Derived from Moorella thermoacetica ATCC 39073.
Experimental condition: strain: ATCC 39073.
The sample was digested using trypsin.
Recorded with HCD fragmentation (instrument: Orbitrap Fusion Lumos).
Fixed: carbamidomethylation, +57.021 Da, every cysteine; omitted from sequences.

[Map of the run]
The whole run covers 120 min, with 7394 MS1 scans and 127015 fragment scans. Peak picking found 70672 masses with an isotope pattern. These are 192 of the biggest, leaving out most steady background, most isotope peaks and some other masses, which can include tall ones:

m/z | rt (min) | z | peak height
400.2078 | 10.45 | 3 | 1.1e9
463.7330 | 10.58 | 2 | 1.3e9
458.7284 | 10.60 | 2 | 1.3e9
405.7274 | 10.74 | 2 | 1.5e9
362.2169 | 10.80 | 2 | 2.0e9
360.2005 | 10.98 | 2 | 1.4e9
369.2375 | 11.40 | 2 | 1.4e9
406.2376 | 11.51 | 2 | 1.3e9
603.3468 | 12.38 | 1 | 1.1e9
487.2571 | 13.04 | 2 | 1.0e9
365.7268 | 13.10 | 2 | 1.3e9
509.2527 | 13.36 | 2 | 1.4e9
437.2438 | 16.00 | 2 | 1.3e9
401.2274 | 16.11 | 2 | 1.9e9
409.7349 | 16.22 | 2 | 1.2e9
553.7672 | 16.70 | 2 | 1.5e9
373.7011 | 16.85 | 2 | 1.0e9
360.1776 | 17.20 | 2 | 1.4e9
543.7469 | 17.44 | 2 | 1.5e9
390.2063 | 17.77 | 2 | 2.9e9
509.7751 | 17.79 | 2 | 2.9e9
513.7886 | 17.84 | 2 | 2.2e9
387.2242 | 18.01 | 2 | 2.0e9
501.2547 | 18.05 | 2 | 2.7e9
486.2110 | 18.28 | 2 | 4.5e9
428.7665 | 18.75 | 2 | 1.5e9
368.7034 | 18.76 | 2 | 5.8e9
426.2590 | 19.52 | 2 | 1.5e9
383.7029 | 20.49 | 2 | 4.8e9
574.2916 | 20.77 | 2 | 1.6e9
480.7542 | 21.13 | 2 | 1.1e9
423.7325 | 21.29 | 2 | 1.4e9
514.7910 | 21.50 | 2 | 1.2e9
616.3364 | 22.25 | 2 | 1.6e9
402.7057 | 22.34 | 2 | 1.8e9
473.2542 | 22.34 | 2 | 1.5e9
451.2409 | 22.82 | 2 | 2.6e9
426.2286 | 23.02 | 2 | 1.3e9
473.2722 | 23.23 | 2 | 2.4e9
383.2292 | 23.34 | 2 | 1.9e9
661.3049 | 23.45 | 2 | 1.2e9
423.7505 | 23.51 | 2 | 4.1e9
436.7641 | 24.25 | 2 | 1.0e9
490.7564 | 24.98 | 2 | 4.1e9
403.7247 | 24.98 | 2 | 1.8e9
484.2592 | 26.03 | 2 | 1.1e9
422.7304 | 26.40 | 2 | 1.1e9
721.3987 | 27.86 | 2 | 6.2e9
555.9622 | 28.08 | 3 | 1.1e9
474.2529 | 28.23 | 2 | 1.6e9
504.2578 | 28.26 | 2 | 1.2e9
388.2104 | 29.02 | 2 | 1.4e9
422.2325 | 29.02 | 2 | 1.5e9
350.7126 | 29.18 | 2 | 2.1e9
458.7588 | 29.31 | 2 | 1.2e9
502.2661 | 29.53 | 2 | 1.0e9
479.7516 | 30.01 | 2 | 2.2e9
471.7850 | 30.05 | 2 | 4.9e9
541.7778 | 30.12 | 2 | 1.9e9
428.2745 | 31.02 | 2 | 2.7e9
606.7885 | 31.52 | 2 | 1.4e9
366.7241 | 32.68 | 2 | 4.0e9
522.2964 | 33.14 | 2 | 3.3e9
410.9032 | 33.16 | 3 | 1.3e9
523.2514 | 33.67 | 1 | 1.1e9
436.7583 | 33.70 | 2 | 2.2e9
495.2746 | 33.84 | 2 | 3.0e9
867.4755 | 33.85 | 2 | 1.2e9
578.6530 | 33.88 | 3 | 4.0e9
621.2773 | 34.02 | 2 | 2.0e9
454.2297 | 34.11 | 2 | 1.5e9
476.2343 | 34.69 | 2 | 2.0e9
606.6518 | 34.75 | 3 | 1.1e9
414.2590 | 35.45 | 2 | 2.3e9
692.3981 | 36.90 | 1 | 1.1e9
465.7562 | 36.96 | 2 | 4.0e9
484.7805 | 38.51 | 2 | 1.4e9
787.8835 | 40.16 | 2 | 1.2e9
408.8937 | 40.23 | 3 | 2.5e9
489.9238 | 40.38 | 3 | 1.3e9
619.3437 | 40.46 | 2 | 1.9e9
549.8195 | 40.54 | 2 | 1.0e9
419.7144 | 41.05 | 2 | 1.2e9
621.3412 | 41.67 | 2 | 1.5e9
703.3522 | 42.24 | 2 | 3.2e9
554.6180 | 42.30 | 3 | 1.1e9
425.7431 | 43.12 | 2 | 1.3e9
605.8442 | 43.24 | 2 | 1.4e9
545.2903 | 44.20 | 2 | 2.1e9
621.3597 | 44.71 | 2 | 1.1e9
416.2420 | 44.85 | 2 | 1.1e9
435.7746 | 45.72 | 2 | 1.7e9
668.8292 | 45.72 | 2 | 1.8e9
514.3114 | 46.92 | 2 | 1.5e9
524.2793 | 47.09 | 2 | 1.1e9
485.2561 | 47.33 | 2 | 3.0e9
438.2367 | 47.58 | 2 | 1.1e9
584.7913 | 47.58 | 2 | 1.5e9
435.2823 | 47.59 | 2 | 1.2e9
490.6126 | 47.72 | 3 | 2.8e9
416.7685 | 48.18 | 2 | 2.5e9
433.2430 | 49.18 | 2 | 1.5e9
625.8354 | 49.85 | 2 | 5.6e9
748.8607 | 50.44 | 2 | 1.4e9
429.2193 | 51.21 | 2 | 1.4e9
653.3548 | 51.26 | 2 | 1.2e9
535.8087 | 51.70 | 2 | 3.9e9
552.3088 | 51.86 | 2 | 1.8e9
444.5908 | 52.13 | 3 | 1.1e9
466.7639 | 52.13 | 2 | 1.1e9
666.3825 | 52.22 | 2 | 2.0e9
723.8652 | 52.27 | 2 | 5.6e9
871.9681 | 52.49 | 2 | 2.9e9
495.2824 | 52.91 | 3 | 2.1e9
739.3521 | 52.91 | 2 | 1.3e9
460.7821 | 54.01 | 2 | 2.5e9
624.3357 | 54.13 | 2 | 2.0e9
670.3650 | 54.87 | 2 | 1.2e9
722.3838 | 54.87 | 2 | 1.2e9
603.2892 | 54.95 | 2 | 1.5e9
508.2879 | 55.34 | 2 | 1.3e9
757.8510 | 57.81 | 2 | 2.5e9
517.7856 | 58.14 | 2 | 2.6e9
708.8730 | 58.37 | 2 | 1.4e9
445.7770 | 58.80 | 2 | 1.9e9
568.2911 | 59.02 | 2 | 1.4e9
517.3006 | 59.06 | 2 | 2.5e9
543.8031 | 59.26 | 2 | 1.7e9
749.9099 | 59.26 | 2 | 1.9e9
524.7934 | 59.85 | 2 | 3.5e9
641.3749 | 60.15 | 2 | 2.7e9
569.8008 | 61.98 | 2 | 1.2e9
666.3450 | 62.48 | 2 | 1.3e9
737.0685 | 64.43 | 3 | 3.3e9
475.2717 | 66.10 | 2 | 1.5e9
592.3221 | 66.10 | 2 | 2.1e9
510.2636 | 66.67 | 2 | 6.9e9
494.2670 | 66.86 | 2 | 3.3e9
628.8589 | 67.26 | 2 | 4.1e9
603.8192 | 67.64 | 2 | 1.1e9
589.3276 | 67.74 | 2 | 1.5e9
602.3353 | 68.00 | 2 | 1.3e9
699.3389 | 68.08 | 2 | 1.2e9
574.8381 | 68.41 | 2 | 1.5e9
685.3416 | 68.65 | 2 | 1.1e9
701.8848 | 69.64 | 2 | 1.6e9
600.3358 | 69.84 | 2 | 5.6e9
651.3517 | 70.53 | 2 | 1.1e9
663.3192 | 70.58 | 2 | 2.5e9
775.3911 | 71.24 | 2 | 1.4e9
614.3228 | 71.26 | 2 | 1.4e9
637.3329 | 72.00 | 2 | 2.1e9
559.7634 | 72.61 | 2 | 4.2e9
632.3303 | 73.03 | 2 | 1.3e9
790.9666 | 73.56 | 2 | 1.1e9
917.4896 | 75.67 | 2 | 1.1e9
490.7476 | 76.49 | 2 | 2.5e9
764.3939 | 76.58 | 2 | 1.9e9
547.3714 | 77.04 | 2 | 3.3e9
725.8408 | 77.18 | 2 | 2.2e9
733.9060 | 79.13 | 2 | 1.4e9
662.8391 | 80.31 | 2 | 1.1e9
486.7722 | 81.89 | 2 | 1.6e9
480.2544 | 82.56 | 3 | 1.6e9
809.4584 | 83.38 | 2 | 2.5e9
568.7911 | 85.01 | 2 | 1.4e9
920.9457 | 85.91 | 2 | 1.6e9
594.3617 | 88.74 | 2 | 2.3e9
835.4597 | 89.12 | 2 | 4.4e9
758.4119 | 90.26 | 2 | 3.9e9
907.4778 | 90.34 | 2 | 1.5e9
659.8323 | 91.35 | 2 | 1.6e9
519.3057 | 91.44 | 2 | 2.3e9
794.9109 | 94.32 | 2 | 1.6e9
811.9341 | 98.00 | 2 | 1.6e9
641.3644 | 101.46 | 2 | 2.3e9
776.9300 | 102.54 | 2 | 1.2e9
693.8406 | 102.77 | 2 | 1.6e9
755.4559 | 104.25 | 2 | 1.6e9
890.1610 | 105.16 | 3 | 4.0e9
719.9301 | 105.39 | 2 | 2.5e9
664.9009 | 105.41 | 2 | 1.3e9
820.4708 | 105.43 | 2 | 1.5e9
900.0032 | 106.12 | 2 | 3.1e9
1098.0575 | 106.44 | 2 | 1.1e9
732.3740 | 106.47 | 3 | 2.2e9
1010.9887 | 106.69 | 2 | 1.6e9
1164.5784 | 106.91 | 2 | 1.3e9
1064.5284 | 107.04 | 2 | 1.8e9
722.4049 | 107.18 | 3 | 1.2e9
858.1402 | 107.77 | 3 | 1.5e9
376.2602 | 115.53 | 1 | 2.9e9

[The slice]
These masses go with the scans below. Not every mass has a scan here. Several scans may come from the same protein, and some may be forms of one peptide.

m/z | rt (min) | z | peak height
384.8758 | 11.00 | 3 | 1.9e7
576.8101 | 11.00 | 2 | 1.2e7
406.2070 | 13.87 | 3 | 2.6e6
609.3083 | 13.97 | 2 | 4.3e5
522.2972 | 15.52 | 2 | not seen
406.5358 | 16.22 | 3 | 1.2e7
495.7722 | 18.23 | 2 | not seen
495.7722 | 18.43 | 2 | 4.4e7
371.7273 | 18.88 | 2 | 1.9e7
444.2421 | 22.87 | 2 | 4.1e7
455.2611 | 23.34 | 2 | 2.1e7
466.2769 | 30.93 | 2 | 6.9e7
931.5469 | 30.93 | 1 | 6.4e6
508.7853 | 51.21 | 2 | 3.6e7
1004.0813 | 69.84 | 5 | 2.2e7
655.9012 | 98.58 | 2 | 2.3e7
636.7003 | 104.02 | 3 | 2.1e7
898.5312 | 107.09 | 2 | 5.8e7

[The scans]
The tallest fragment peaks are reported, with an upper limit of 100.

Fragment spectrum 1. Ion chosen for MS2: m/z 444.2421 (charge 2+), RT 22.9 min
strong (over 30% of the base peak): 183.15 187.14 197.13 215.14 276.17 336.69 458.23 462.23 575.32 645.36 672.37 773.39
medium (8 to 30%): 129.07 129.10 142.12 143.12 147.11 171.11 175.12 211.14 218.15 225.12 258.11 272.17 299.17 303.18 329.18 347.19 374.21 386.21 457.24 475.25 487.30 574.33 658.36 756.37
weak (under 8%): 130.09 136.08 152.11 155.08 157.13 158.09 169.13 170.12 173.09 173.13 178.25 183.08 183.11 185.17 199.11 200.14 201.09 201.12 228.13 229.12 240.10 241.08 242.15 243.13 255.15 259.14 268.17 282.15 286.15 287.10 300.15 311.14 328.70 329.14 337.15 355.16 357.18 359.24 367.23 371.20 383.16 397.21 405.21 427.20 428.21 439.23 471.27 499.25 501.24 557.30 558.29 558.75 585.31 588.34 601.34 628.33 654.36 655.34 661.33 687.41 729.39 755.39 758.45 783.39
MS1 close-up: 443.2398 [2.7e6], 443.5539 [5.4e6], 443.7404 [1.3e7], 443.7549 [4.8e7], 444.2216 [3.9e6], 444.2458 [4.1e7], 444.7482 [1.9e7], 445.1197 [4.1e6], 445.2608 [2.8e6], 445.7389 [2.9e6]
Best hit: EIGLQEAK [0.90]
Protein: Phosphoenolpyruvate-protein phosphotransferase (Moth_0016, Q2RMI3)
Explained peaks: 129.10 y1-H2O+ | 130.09 y1-NH3+ | 147.11 y1+ | 200.14 y2-H2O+ | 201.12 y2-NH3+ | 215.14 a2+ | 218.15 y2+ | 225.12 b2-H2O+ | 243.13 b2+ | 282.15 b3-H2O+ | 299.17 internal GLQ | 300.15 b3+ | 311.14 internal QEA-H2O | 329.14 internal QEA | 329.18 y3-H2O+ | 347.19 y3+ | 371.20 internal LQE | 428.21 internal GLQE | 457.24 y4-H2O+ | 458.23 y4-NH3+ | 475.25 y4+ | 588.34 y5+ | 628.33 y6-NH3+ | 645.36 y6+
Likely also present: ITPLGETR, 2+, precursor 443.75. Ions: 175.12 y1+ | 276.17 y2+ | 405.21 y3+ | 462.23 y4+ | 575.32 y5+ | 672.37 y6+

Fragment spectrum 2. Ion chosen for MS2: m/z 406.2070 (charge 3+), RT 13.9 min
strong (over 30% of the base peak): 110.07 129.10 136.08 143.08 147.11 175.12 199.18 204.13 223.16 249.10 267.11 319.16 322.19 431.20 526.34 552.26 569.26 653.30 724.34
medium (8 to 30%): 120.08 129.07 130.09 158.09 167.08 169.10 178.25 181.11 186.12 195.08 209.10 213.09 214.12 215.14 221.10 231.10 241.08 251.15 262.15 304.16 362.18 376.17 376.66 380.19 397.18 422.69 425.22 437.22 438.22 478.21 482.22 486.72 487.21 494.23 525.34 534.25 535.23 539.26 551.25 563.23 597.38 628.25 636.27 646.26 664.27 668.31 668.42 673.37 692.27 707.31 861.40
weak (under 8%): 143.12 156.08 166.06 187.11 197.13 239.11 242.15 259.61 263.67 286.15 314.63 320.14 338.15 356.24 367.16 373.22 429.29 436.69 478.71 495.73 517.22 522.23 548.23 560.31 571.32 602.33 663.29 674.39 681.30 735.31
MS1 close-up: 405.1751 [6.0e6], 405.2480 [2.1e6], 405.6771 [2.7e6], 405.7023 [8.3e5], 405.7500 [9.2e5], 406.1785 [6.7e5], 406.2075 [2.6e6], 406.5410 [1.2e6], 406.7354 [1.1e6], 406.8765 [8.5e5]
Best hit: LIEHANNYSR [0.99]
Protein: Phosphoenolpyruvate-protein phosphotransferase (Moth_0016, Q2RMI3)
Explained peaks: 110.07 imm(H) | 136.08 imm(Y) | 158.09 y1-NH3+ | 175.12 y1+ | 199.18 a2+ | 262.15 y2+ | 320.14 internal EHA-H2O | 338.15 internal EHA | 362.18 internal IEH-H2O | 380.19 internal IEH | 422.69 y7-NH3++ | 425.22 y3+ | 431.20 y7++ | 486.72 y8-H2O++ | 487.21 y8-NH3++ | 495.73 y8++ | 522.23 y4-NH3+ | 539.26 y4+ | 552.26 y9++ | 636.27 y5-NH3+ | 653.30 y5+ | 707.31 y6-NH3+ | 724.34 y6+ | 861.40 y7+

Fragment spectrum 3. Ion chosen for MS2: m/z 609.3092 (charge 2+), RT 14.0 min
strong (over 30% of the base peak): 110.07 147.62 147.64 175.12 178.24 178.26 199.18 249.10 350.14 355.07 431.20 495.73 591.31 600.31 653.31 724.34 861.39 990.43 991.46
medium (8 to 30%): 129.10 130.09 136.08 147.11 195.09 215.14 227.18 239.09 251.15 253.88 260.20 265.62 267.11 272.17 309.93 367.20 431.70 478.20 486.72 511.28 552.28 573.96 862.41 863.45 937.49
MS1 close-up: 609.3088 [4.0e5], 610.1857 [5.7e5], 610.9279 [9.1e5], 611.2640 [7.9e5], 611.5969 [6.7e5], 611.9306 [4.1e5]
Best hit: LIEHANNYSR with an M+1 precursor [0.99]
Protein: Phosphoenolpyruvate-protein phosphotransferase (Moth_0016, Q2RMI3)
Explained peaks: 110.07 imm(H) | 136.08 imm(Y) | 175.12 y1+ | 199.18 a2+ | 227.18 b2+ | 249.10 internal EH-H2O | 267.11 internal EH | 431.20 y7++ | 486.72 y8-H2O++ | 495.73 y8++ | 653.31 y5+ | 724.34 y6+ | 861.39 y7+ | 990.43 y8+

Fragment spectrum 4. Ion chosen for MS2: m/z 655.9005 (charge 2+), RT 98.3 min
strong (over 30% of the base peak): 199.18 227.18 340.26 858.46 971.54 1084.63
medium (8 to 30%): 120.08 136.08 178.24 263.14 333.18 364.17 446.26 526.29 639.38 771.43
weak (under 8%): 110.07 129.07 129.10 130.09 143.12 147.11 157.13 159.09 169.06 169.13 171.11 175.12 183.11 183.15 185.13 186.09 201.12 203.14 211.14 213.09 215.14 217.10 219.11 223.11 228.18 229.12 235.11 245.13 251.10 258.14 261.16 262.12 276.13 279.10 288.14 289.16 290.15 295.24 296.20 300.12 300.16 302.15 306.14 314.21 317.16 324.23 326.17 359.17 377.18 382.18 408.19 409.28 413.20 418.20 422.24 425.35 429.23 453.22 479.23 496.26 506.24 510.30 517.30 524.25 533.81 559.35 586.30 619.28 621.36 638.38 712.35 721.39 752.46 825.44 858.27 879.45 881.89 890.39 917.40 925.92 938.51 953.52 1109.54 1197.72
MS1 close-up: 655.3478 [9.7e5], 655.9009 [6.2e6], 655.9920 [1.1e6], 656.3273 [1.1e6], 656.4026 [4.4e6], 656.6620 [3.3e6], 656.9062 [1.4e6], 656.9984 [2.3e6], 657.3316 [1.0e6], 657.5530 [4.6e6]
Best hit: LLLLSDPLLGEK [0.99]
Protein: Phosphoenolpyruvate-protein phosphotransferase (Moth_0016, Q2RMI3)
Explained peaks: 129.10 y1-H2O+ | 130.09 y1-NH3+ | 143.12 internal LG-CO | 147.11 y1+ | 171.11 internal LG | 183.11 internal LS-H2O | 183.15 internal PL-CO | 199.18 a2+ | 201.12 internal LS | 211.14 internal PL | 213.09 internal DP | 227.18 b2+ | 228.18 b2+ isotope | 258.14 y2-H2O+ | 296.20 internal LLS-H2O | 300.12 internal SDP | 300.16 internal LGE | 314.21 internal LLS | 324.23 internal PLL | 326.17 internal DPL | 333.18 y3+ | 340.26 b3+ | 429.23 y4-NH3+ | 446.26 y4+ | 510.30 internal PLLGE | 533.81 y10-H2O++ | 638.38 y6-H2O+ | 639.38 y6-NH3+ | 752.46 b7+ | 771.43 y7+ | 858.46 y8+ | 971.54 y9+ | 1084.63 y10+ | 1197.72 y11+

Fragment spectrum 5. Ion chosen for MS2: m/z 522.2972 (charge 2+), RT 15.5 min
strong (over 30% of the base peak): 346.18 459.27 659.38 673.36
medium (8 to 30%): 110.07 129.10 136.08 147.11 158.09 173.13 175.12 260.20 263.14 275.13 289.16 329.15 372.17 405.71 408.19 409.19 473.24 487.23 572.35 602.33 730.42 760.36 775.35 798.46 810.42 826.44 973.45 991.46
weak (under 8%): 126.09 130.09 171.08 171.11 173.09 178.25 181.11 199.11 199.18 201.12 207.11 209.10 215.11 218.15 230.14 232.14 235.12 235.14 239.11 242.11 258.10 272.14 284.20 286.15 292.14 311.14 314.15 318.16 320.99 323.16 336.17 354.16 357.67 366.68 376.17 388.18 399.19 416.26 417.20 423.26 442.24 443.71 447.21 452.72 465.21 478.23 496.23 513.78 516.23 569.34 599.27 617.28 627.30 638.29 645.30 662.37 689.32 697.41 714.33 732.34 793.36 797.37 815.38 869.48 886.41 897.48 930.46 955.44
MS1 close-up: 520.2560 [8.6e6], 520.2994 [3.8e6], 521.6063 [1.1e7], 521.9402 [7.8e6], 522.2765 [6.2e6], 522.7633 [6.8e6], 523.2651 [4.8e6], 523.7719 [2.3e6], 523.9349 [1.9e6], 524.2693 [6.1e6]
Best hit: REIGLQEAK [0.90]
Protein: Phosphoenolpyruvate-protein phosphotransferase (Moth_0016, Q2RMI3)
Explained peaks: 129.10 y1-H2O+ | 130.09 y1-NH3+ | 147.11 y1+ | 201.12 y2-NH3+ | 218.15 y2+ | 286.15 b2+ | 569.34 b5+ | 826.44 b7+ | 869.48 a8+ | 897.48 b8+

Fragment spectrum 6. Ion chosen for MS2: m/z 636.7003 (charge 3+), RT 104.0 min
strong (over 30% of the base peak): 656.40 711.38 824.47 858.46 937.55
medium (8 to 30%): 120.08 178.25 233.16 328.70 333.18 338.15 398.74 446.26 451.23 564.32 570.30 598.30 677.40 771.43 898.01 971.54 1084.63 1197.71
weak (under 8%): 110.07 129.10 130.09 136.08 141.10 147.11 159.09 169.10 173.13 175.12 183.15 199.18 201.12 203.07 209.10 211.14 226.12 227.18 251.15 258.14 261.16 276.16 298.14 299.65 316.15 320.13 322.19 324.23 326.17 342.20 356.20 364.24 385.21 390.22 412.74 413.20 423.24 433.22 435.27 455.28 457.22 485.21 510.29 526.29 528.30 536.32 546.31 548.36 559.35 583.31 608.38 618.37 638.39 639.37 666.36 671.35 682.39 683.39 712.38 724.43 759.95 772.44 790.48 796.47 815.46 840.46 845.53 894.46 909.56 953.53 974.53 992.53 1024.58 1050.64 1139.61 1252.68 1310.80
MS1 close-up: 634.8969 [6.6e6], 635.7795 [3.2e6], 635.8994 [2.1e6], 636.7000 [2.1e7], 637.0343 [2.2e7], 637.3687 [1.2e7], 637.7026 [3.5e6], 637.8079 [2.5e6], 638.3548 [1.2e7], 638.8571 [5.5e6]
Relative to scan 4, the neutral mass is about 597.29 Da heavier. The peaks in common include scan 4's y1+, y3+, y4+, y7+, y8+, y9+, y10+ and y11+. Moved by the same mass: that scan's b2+ to 824.47 (b7+ here), b3+ to 937.55 (b8+ here).
Best hit: IFEAHLLLLSDPLLGEK [0.99]
Protein: Phosphoenolpyruvate-protein phosphotransferase (Moth_0016, Q2RMI3)
Explained peaks: 110.07 imm(H) | 120.08 imm(F) | 129.10 y1-H2O+ | 130.09 y1-NH3+ | 147.11 y1+ | 173.13 internal LS-CO | 183.15 internal PL-CO | 199.18 internal LL-CO | 201.12 internal LS | 203.07 internal SD | 209.10 internal AH | 211.14 internal PL | 227.18 internal LL | 233.16 a2+ | 251.15 internal HL | 258.14 y2-H2O+ | 261.16 b2+ | 276.16 y2+ | 299.65 b5++ | 316.15 y3-NH3+ | 320.13 internal EAH-H2O | 322.19 internal AHL | 324.23 internal PLL | 326.17 internal DPL | 328.70 y6++ | 333.18 y3+ | 338.15 internal EAH | 356.20 b6++ | 364.24 internal HLL | 412.74 b7++ | 413.20 internal LSDP | 435.27 internal AHLL | 446.26 y4+ | 451.23 internal EAHL | 485.21 internal FEAH | 510.29 internal PLLGE | 559.35 y5+ | 570.30 a5+ | 598.30 b5+ | 638.39 y6-H2O+ | 639.37 y6-NH3+ | 656.40 y6+ | 683.39 a6+ | 711.38 b6+ | 724.43 y13++ | 759.95 y14++ | 771.43 y7+ | 796.47 a7+ | 815.46 y15-H2O++ | 824.47 b7+ | 858.46 y8+ | 898.01 y16++ | 909.56 a8+ | 937.55 b8+ | 953.53 y9-H2O+ | 971.54 y9+ | 1050.64 b9+ | 1084.63 y10+ | 1197.71 y11+ | 1252.68 b11+ | 1310.80 y12+

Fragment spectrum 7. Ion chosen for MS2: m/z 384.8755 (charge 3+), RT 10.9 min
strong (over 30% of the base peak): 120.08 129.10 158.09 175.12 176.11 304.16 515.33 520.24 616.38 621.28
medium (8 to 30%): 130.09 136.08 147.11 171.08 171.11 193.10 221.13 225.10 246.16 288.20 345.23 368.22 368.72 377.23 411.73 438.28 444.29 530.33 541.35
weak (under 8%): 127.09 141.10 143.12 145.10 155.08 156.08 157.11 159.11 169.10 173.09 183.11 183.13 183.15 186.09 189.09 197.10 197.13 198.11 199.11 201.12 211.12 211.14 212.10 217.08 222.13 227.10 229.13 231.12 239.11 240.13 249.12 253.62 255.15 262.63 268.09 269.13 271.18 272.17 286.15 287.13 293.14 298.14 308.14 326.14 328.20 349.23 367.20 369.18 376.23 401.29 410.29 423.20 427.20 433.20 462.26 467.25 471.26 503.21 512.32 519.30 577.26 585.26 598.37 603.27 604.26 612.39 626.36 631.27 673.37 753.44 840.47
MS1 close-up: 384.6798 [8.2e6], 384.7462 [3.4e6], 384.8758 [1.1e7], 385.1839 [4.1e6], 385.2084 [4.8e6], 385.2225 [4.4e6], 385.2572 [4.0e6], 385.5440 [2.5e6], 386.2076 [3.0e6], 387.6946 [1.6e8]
Best hit: GGPTSHTAVVAR [0.99]
Protein: Phosphoenolpyruvate-protein phosphotransferase (Moth_0016, Q2RMI3)
Explained peaks: 157.11 y1-H2O+ | 158.09 y1-NH3+ | 175.12 y1+ | 212.10 b3+ | 229.13 y2-NH3+ | 246.16 y2+ | 269.13 b6++ | 308.14 internal TSH-H2O | 326.14 internal TSH | 328.20 y3-NH3+ | 345.23 y3+ | 377.23 y7++ | 411.73 y8-H2O++ | 423.20 internal PTSH | 444.29 y4+ | 462.26 y9-H2O++ | 471.26 y9++ | 515.33 y5+ | 598.37 y6-H2O+ | 616.38 y6+ | 753.44 y7+ | 840.47 y8+

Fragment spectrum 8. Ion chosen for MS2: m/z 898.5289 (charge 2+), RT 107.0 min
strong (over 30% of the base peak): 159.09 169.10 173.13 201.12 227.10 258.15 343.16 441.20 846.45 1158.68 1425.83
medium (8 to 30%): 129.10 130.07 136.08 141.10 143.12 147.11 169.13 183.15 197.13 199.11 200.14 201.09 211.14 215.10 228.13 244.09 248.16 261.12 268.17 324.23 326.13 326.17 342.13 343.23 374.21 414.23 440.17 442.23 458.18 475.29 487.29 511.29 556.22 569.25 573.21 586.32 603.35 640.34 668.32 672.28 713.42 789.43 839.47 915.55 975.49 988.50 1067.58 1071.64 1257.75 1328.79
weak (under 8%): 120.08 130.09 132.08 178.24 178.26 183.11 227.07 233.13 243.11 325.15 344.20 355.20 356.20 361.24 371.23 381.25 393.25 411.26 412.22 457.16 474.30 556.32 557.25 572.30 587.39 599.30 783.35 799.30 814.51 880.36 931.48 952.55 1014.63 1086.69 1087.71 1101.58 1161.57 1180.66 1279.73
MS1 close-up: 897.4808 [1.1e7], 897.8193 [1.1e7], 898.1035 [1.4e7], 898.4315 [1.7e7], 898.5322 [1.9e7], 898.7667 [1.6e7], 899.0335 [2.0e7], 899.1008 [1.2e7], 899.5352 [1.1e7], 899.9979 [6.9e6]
Best hit: SLGIPAVSGVTNLLDLVK [0.99]
Protein: Phosphoenolpyruvate-protein phosphotransferase (Moth_0016, Q2RMI3)
Explained peaks: 129.10 y1-H2O+ | 130.09 y1-NH3+ | 147.11 y1+ | 173.13 a2+ | 183.11 b2-H2O+ | 201.12 b2+ | 258.15 b3+ | 268.17 internal GIP | 343.23 a4+ | 355.20 internal PAVS | 371.23 b4+ | 381.25 internal LGIP | 412.22 internal PAVSG | 474.30 y4+ | 511.29 internal PAVSGV | 713.42 y14++ | 814.51 y7+ | 915.55 y8+ | 1014.63 y9+ | 1071.64 y10+ | 1158.68 y11+ | 1257.75 y12+ | 1328.79 y13+ | 1425.83 y14+
Likely also present: YPIISIEDGLAEDDWEGWQNLTK, 3+, precursor 898.09. Ions: 248.16 y2+ | 261.12 b2+ | 361.24 y3+ | 374.21 b3+ | 475.29 y4+ | 487.29 b4+ | 603.35 y5+ | 789.43 y6+ | 846.45 y7+ | 931.48 b8+ | 975.49 y8+ | 988.50 b9+ | 1101.58 b10+ | 1161.57 y9+

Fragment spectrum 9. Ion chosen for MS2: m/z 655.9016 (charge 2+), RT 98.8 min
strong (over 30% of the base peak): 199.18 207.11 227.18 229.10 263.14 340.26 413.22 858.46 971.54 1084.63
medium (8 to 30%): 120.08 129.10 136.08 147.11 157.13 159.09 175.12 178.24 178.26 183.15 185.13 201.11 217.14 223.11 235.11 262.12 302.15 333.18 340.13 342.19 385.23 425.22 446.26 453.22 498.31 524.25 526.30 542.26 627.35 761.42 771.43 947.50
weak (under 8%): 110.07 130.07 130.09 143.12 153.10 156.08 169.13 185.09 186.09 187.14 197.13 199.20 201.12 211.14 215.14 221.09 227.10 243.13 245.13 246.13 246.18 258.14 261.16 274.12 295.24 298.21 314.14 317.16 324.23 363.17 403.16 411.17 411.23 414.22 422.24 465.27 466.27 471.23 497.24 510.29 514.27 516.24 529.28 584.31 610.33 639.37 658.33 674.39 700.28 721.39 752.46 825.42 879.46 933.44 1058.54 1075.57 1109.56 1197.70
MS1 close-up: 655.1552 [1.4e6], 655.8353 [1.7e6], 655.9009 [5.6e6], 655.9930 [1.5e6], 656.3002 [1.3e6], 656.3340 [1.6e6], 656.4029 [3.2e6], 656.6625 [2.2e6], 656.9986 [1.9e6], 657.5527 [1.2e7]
The same precursor as scan 4. The peaks in common include that scan's y1+, y3+, y4+, y7+, y8+, y9+, y10+ and y11+.
Best hit: LLLLSDPLLGEK [0.99]
Protein: Phosphoenolpyruvate-protein phosphotransferase (Moth_0016, Q2RMI3)
Explained peaks: 129.10 y1-H2O+ | 130.09 y1-NH3+ | 147.11 y1+ | 199.18 a2+ | 227.18 b2+ | 258.14 y2-H2O+ | 324.23 internal PLL | 333.18 y3+ | 340.26 b3+ | 446.26 y4+ | 510.29 internal PLLGE | 639.37 y6-NH3+ | 752.46 b7+ | 771.43 y7+ | 858.46 y8+ | 971.54 y9+ | 1084.63 y10+ | 1197.70 y11+

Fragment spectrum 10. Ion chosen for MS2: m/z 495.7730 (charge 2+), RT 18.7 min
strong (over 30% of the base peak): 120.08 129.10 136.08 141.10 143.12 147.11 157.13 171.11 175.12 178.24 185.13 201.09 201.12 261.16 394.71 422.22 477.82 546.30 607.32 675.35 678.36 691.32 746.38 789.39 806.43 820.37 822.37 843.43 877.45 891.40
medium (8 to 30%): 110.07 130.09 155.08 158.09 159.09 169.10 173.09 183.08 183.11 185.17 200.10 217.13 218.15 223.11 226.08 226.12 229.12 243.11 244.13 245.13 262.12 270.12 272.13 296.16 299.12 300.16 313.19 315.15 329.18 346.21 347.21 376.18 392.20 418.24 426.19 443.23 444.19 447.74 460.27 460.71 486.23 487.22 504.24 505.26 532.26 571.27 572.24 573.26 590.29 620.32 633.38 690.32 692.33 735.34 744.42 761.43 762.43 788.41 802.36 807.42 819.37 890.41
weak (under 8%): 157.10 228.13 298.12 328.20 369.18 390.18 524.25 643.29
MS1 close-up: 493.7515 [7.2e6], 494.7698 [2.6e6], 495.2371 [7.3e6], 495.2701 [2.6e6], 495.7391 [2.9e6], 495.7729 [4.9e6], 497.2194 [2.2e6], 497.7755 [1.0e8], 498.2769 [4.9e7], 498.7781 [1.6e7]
Best hit: LAQAFNQAK [0.99]
Protein: Phosphoenolpyruvate-protein phosphotransferase (Moth_0016, Q2RMI3)
Explained peaks: 120.08 imm(F) | 129.10 y1-H2O+ | 130.09 y1-NH3+ | 147.11 y1+ | 157.13 a2+ | 185.13 b2+ | 201.12 y2-NH3+ | 218.15 y2+ | 296.16 b3-NH3+ | 313.19 b3+ | 328.20 y3-H2O+ | 329.18 y3-NH3+ | 346.21 y3+ | 390.18 internal FNQ | 443.23 y4-NH3+ | 590.29 y5-NH3+ | 607.32 y5+ | 678.36 y6+ | 789.39 y7-NH3+ | 806.43 y7+ | 877.45 y8+

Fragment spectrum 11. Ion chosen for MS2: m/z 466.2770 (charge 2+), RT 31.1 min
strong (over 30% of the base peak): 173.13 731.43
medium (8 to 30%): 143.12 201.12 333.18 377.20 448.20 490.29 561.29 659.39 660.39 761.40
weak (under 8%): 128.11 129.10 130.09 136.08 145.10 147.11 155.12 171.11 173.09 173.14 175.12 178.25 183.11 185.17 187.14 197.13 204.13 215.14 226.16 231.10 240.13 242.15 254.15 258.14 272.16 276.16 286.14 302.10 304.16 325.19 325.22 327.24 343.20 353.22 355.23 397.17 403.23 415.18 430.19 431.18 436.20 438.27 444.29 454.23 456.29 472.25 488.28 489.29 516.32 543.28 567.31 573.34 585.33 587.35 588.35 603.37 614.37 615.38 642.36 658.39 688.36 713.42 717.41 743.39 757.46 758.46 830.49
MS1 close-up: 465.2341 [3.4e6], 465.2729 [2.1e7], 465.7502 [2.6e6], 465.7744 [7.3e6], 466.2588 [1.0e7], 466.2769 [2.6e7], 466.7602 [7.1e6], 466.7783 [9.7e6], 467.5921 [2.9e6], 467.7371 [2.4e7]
Best hit: TVAGIITEK [0.99]
Protein: Phosphoenolpyruvate-protein phosphotransferase (Moth_0016, Q2RMI3)
Explained peaks: 129.10 y1-H2O+ | 130.09 y1-NH3+ | 143.12 internal VA-CO | 147.11 y1+ | 171.11 internal VA | 173.13 a2+ | 183.11 b2-H2O+ | 187.14 internal IT-CO | 197.13 internal IT-H2O | 201.12 b2+ | 215.14 internal IT | 231.10 internal TE | 242.15 internal AGI | 254.15 b3-H2O+ | 258.14 y2-H2O+ | 272.16 b3+ | 276.16 y2+ | 355.23 internal AGII | 377.20 y3+ | 490.29 y4+ | 603.37 y5+ | 660.39 y6+ | 713.42 y7-H2O+ | 731.43 y7+ | 830.49 y8+

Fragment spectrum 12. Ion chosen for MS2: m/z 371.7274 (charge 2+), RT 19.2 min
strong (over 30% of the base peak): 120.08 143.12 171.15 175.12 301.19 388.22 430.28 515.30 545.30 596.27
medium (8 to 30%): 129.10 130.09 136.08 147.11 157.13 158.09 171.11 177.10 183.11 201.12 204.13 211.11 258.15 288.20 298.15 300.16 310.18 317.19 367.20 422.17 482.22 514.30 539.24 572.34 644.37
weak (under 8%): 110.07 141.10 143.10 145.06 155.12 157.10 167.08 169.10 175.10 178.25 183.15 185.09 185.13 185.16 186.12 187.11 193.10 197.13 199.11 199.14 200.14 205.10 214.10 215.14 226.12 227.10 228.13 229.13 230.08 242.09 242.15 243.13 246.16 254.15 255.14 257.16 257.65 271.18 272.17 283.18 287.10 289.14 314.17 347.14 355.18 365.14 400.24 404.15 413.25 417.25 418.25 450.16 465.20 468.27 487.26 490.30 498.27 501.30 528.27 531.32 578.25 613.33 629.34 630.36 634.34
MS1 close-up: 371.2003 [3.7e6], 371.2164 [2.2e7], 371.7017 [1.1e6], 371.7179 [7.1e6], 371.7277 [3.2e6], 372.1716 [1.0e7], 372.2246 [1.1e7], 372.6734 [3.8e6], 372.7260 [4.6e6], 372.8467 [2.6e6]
Best hit: GIAISPGK [0.99]
Protein: Phosphoenolpyruvate-protein phosphotransferase (Moth_0016, Q2RMI3)
Explained peaks: 129.10 y1-H2O+ | 130.09 y1-NH3+ | 143.12 a2+ | 147.11 y1+ | 171.11 b2+ | 186.12 y2-H2O+ | 187.11 y2-NH3+ | 204.13 y2+ | 242.15 b3+ | 283.18 y3-H2O+ | 301.19 y3+ | 388.22 y4+ | 501.30 y5+ | 572.34 y6+
Likely also present: VVDIAAR, 2+, precursor 372.23. Ions: 175.12 y1+ | 199.14 b2+ | 246.16 y2+ | 314.17 b3+ | 317.19 y3+ | 430.28 y4+ | 545.30 y5+ | 644.37 y6+

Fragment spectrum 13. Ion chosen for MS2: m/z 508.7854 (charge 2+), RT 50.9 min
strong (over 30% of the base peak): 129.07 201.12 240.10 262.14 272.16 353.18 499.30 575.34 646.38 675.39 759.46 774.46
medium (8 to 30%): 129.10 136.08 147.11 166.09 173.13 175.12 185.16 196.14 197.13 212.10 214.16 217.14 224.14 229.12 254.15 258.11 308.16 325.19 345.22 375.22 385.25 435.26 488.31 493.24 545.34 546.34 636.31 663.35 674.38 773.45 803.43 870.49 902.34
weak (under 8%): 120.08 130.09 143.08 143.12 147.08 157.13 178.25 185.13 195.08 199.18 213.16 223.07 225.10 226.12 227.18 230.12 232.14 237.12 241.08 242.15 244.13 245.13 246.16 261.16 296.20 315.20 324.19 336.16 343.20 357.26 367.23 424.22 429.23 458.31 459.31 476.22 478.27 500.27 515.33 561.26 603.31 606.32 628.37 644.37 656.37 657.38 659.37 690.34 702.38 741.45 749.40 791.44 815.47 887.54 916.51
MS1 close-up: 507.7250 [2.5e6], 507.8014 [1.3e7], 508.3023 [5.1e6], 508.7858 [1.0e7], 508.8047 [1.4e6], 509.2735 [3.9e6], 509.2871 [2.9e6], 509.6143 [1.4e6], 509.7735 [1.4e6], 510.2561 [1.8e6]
Best hit: EQLASLIDK [0.99]
Protein: Phosphoenolpyruvate-protein phosphotransferase (Moth_0016, Q2RMI3)
Explained peaks: 129.10 y1-H2O+ | 130.09 y1-NH3+ | 147.11 y1+ | 230.12 a2+ | 240.10 b2-H2O+ | 241.08 b2-NH3+ | 244.13 y2-H2O+ | 254.15 internal LAS-H2O | 258.11 b2+ | 262.14 y2+ | 272.16 internal LAS | 343.20 a3+ | 353.18 b3-H2O+ | 375.22 y3+ | 385.25 internal LASL | 424.22 b4-H2O+ | 429.23 internal SLID | 435.26 y8-H2O++ | 488.31 y4+ | 500.27 precursor-NH3++ | 575.34 y5+ | 628.37 y6-H2O+ | 646.38 y6+ | 741.45 y7-H2O+ | 759.46 y7+ | 870.49 y8-NH3+
Likely also present: QIVESLGLR, 2+, precursor 507.80. Ions: 175.12 y1+ | 242.15 b2+ | 345.22 y3+ | 458.31 y4+ | 545.34 y5+ | 674.38 y6+ | 773.45 y7+

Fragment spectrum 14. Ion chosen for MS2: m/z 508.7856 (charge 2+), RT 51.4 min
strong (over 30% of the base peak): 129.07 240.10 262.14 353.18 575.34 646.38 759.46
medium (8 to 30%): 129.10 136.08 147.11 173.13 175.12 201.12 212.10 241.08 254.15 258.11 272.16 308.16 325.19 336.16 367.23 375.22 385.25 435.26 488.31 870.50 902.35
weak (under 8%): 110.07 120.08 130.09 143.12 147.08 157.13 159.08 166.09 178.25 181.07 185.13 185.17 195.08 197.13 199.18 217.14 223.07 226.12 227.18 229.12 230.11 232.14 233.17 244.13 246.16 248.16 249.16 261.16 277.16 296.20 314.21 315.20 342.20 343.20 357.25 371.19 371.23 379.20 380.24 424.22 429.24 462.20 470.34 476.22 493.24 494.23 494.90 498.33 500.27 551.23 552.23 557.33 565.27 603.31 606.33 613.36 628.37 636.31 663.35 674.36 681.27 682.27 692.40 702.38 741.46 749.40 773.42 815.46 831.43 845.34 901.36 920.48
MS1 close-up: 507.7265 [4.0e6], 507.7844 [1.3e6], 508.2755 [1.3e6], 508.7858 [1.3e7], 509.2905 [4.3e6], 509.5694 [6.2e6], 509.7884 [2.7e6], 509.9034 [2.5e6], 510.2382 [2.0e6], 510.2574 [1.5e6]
Same precursor as scan 13 and at about the same time. Shared peaks include scan 13's b2+, y1+, y2+, y3+, y4+, y5+, y6+ and y7+.
Best hit: EQLASLIDK [0.99]
Protein: Phosphoenolpyruvate-protein phosphotransferase (Moth_0016, Q2RMI3)
Explained peaks: 129.10 y1-H2O+ | 130.09 y1-NH3+ | 147.11 y1+ | 157.13 internal LA-CO | 159.08 internal AS | 173.13 internal SL-CO | 185.13 internal LA | 199.18 internal LI-CO | 201.12 internal SL | 227.18 internal LI | 229.12 internal ID | 230.11 a2+ | 240.10 b2-H2O+ | 241.08 b2-NH3+ | 244.13 y2-H2O+ | 254.15 internal LAS-H2O | 258.11 b2+ | 262.14 y2+ | 272.16 internal LAS | 296.20 internal SLI-H2O | 314.21 internal SLI | 342.20 internal LID | 343.20 a3+ | 353.18 b3-H2O+ | 371.19 b3+ | 371.23 y7-H2O++ | 375.22 y3+ | 380.24 y7++ | 385.25 internal LASL | 424.22 b4-H2O+ | 429.24 internal SLID | 435.26 y8-H2O++ | 488.31 y4+ | 500.27 precursor-NH3++ | 557.33 y5-H2O+ | 575.34 y5+ | 628.37 y6-H2O+ | 646.38 y6+ | 741.46 y7-H2O+ | 759.46 y7+ | 870.50 y8-NH3+

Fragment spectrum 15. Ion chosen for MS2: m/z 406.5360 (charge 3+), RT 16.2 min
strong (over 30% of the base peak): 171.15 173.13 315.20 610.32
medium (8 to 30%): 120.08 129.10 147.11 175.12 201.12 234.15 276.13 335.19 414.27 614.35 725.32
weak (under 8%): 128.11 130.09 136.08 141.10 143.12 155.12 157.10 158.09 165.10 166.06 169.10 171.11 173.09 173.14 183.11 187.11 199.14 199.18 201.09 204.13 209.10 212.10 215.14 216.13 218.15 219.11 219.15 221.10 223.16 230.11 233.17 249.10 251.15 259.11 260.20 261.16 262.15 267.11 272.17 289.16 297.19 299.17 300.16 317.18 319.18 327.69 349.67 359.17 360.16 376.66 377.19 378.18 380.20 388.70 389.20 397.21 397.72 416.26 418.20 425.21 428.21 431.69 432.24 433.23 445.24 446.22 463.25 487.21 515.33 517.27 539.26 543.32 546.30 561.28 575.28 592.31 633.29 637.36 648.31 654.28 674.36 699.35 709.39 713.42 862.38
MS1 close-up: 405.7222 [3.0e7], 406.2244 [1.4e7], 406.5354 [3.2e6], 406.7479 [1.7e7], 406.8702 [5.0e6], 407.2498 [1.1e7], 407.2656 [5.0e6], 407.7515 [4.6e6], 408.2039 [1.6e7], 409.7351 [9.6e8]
Relative to scan 2, this peptide measures about 0.99 Da heavier. The peaks in common include scan 2's y1+, y2+, y3+ and y4+. Shifted by that mass, divided by the ion's charge: scan 2's y5+ to 654.28, y6+ to 725.32, y7+ to 862.38, y7++ to 431.69.
Best hit: LIEHAN[+0.9840]NYSR [0.85]
Protein: Phosphoenolpyruvate-protein phosphotransferase (Moth_0016, Q2RMI3)
Explained peaks: 136.08 imm(Y) | 158.09 y1-NH3+ | 175.12 y1+ | 199.18 a2+ | 262.15 y2+ | 425.21 y3+ | 431.69 y7++ | 487.21 y8-H2O++ | 539.26 y4+ | 546.30 b5-H2O+ | 654.28 y5+ | 725.32 y6+ | 862.38 y7+

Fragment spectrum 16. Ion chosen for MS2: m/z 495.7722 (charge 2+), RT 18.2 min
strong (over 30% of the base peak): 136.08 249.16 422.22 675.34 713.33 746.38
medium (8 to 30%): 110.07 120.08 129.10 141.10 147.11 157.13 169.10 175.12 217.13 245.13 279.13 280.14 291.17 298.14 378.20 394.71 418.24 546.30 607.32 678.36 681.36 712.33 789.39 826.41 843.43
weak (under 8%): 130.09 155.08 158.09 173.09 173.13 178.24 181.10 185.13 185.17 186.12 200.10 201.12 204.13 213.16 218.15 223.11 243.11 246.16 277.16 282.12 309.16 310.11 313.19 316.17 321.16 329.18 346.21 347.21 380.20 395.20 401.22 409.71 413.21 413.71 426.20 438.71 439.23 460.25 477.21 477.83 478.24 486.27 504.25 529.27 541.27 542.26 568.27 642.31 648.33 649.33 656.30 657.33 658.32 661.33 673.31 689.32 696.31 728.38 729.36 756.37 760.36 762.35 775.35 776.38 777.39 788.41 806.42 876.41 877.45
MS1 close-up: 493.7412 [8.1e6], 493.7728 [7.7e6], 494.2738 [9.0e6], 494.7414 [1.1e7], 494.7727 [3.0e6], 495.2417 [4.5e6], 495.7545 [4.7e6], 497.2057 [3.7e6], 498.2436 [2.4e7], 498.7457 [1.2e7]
Same precursor as scan 10 and at about the same time. The peaks in common include that scan's b3+, y1+, y2+, y3+, y5+, y6+, y7+ and y8+.
Best hit: LAQAFNQAK [0.90]
Protein: Phosphoenolpyruvate-protein phosphotransferase (Moth_0016, Q2RMI3)
Explained peaks: 120.08 imm(F) | 129.10 y1-H2O+ | 130.09 y1-NH3+ | 147.11 y1+ | 157.13 a2+ | 185.13 b2+ | 201.12 y2-NH3+ | 218.15 y2+ | 313.19 b3+ | 329.18 y3-NH3+ | 346.21 y3+ | 395.20 y7-NH3++ | 439.23 y8++ | 460.25 y4+ | 607.32 y5+ | 661.33 y6-NH3+ | 678.36 y6+ | 756.37 b7-NH3+ | 789.39 y7-NH3+ | 806.42 y7+ | 826.41 b8-H2O+ | 877.45 y8+
Likely also present: YIGNYSSGK, 2+, precursor 494.74. Ions: 204.13 y2+ | 277.16 b2+ | 291.17 y3+ | 378.20 y4+ | 541.27 y5+ | 712.33 y7+

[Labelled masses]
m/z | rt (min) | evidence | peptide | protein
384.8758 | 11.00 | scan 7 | GGPTSHTAVVAR | Phosphoenolpyruvate-protein phosphotransferase (Q2RMI3)
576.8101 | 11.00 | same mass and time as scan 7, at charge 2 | GGPTSHTAVVAR | Phosphoenolpyruvate-protein phosphotransferase (Q2RMI3)
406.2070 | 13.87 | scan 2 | LIEHANNYSR | Phosphoenolpyruvate-protein phosphotransferase (Q2RMI3)
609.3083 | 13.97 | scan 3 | LIEHANNYSR with an M+1 precursor | Phosphoenolpyruvate-protein phosphotransferase (Q2RMI3)
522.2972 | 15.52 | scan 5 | REIGLQEAK | Phosphoenolpyruvate-protein phosphotransferase (Q2RMI3)
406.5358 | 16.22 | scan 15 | LIEHAN[+0.9840]NYSR | Phosphoenolpyruvate-protein phosphotransferase (Q2RMI3)
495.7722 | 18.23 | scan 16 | LAQAFNQAK | Phosphoenolpyruvate-protein phosphotransferase (Q2RMI3)
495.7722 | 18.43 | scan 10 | LAQAFNQAK | Phosphoenolpyruvate-protein phosphotransferase (Q2RMI3)
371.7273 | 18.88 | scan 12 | GIAISPGK | Phosphoenolpyruvate-protein phosphotransferase (Q2RMI3)
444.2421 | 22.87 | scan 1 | EIGLQEAK | Phosphoenolpyruvate-protein phosphotransferase (Q2RMI3)
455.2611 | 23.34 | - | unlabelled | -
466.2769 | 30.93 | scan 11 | TVAGIITEK | Phosphoenolpyruvate-protein phosphotransferase (Q2RMI3)
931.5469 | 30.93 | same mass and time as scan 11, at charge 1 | TVAGIITEK | Phosphoenolpyruvate-protein phosphotransferase (Q2RMI3)
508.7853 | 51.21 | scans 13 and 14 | EQLASLIDK | Phosphoenolpyruvate-protein phosphotransferase (Q2RMI3)
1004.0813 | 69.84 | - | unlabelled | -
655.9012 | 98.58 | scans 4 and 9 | LLLLSDPLLGEK | Phosphoenolpyruvate-protein phosphotransferase (Q2RMI3)
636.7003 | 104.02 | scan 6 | IFEAHLLLLSDPLLGEK | Phosphoenolpyruvate-protein phosphotransferase (Q2RMI3)
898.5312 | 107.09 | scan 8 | SLGIPAVSGVTNLLDLVK | Phosphoenolpyruvate-protein phosphotransferase (Q2RMI3)

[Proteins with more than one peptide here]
- Scans 1, 2, 3, 4, 5, 6, 7, 8, 9, 10, 11, 12, 13, 14, 15 and 16: 11 peptides of Phosphoenolpyruvate-protein phosphotransferase (Moth_0016, Q2RMI3). These scans cover residues 5-12, 20-29, 45-62, 65-90 and 176-214 of its 569 residues.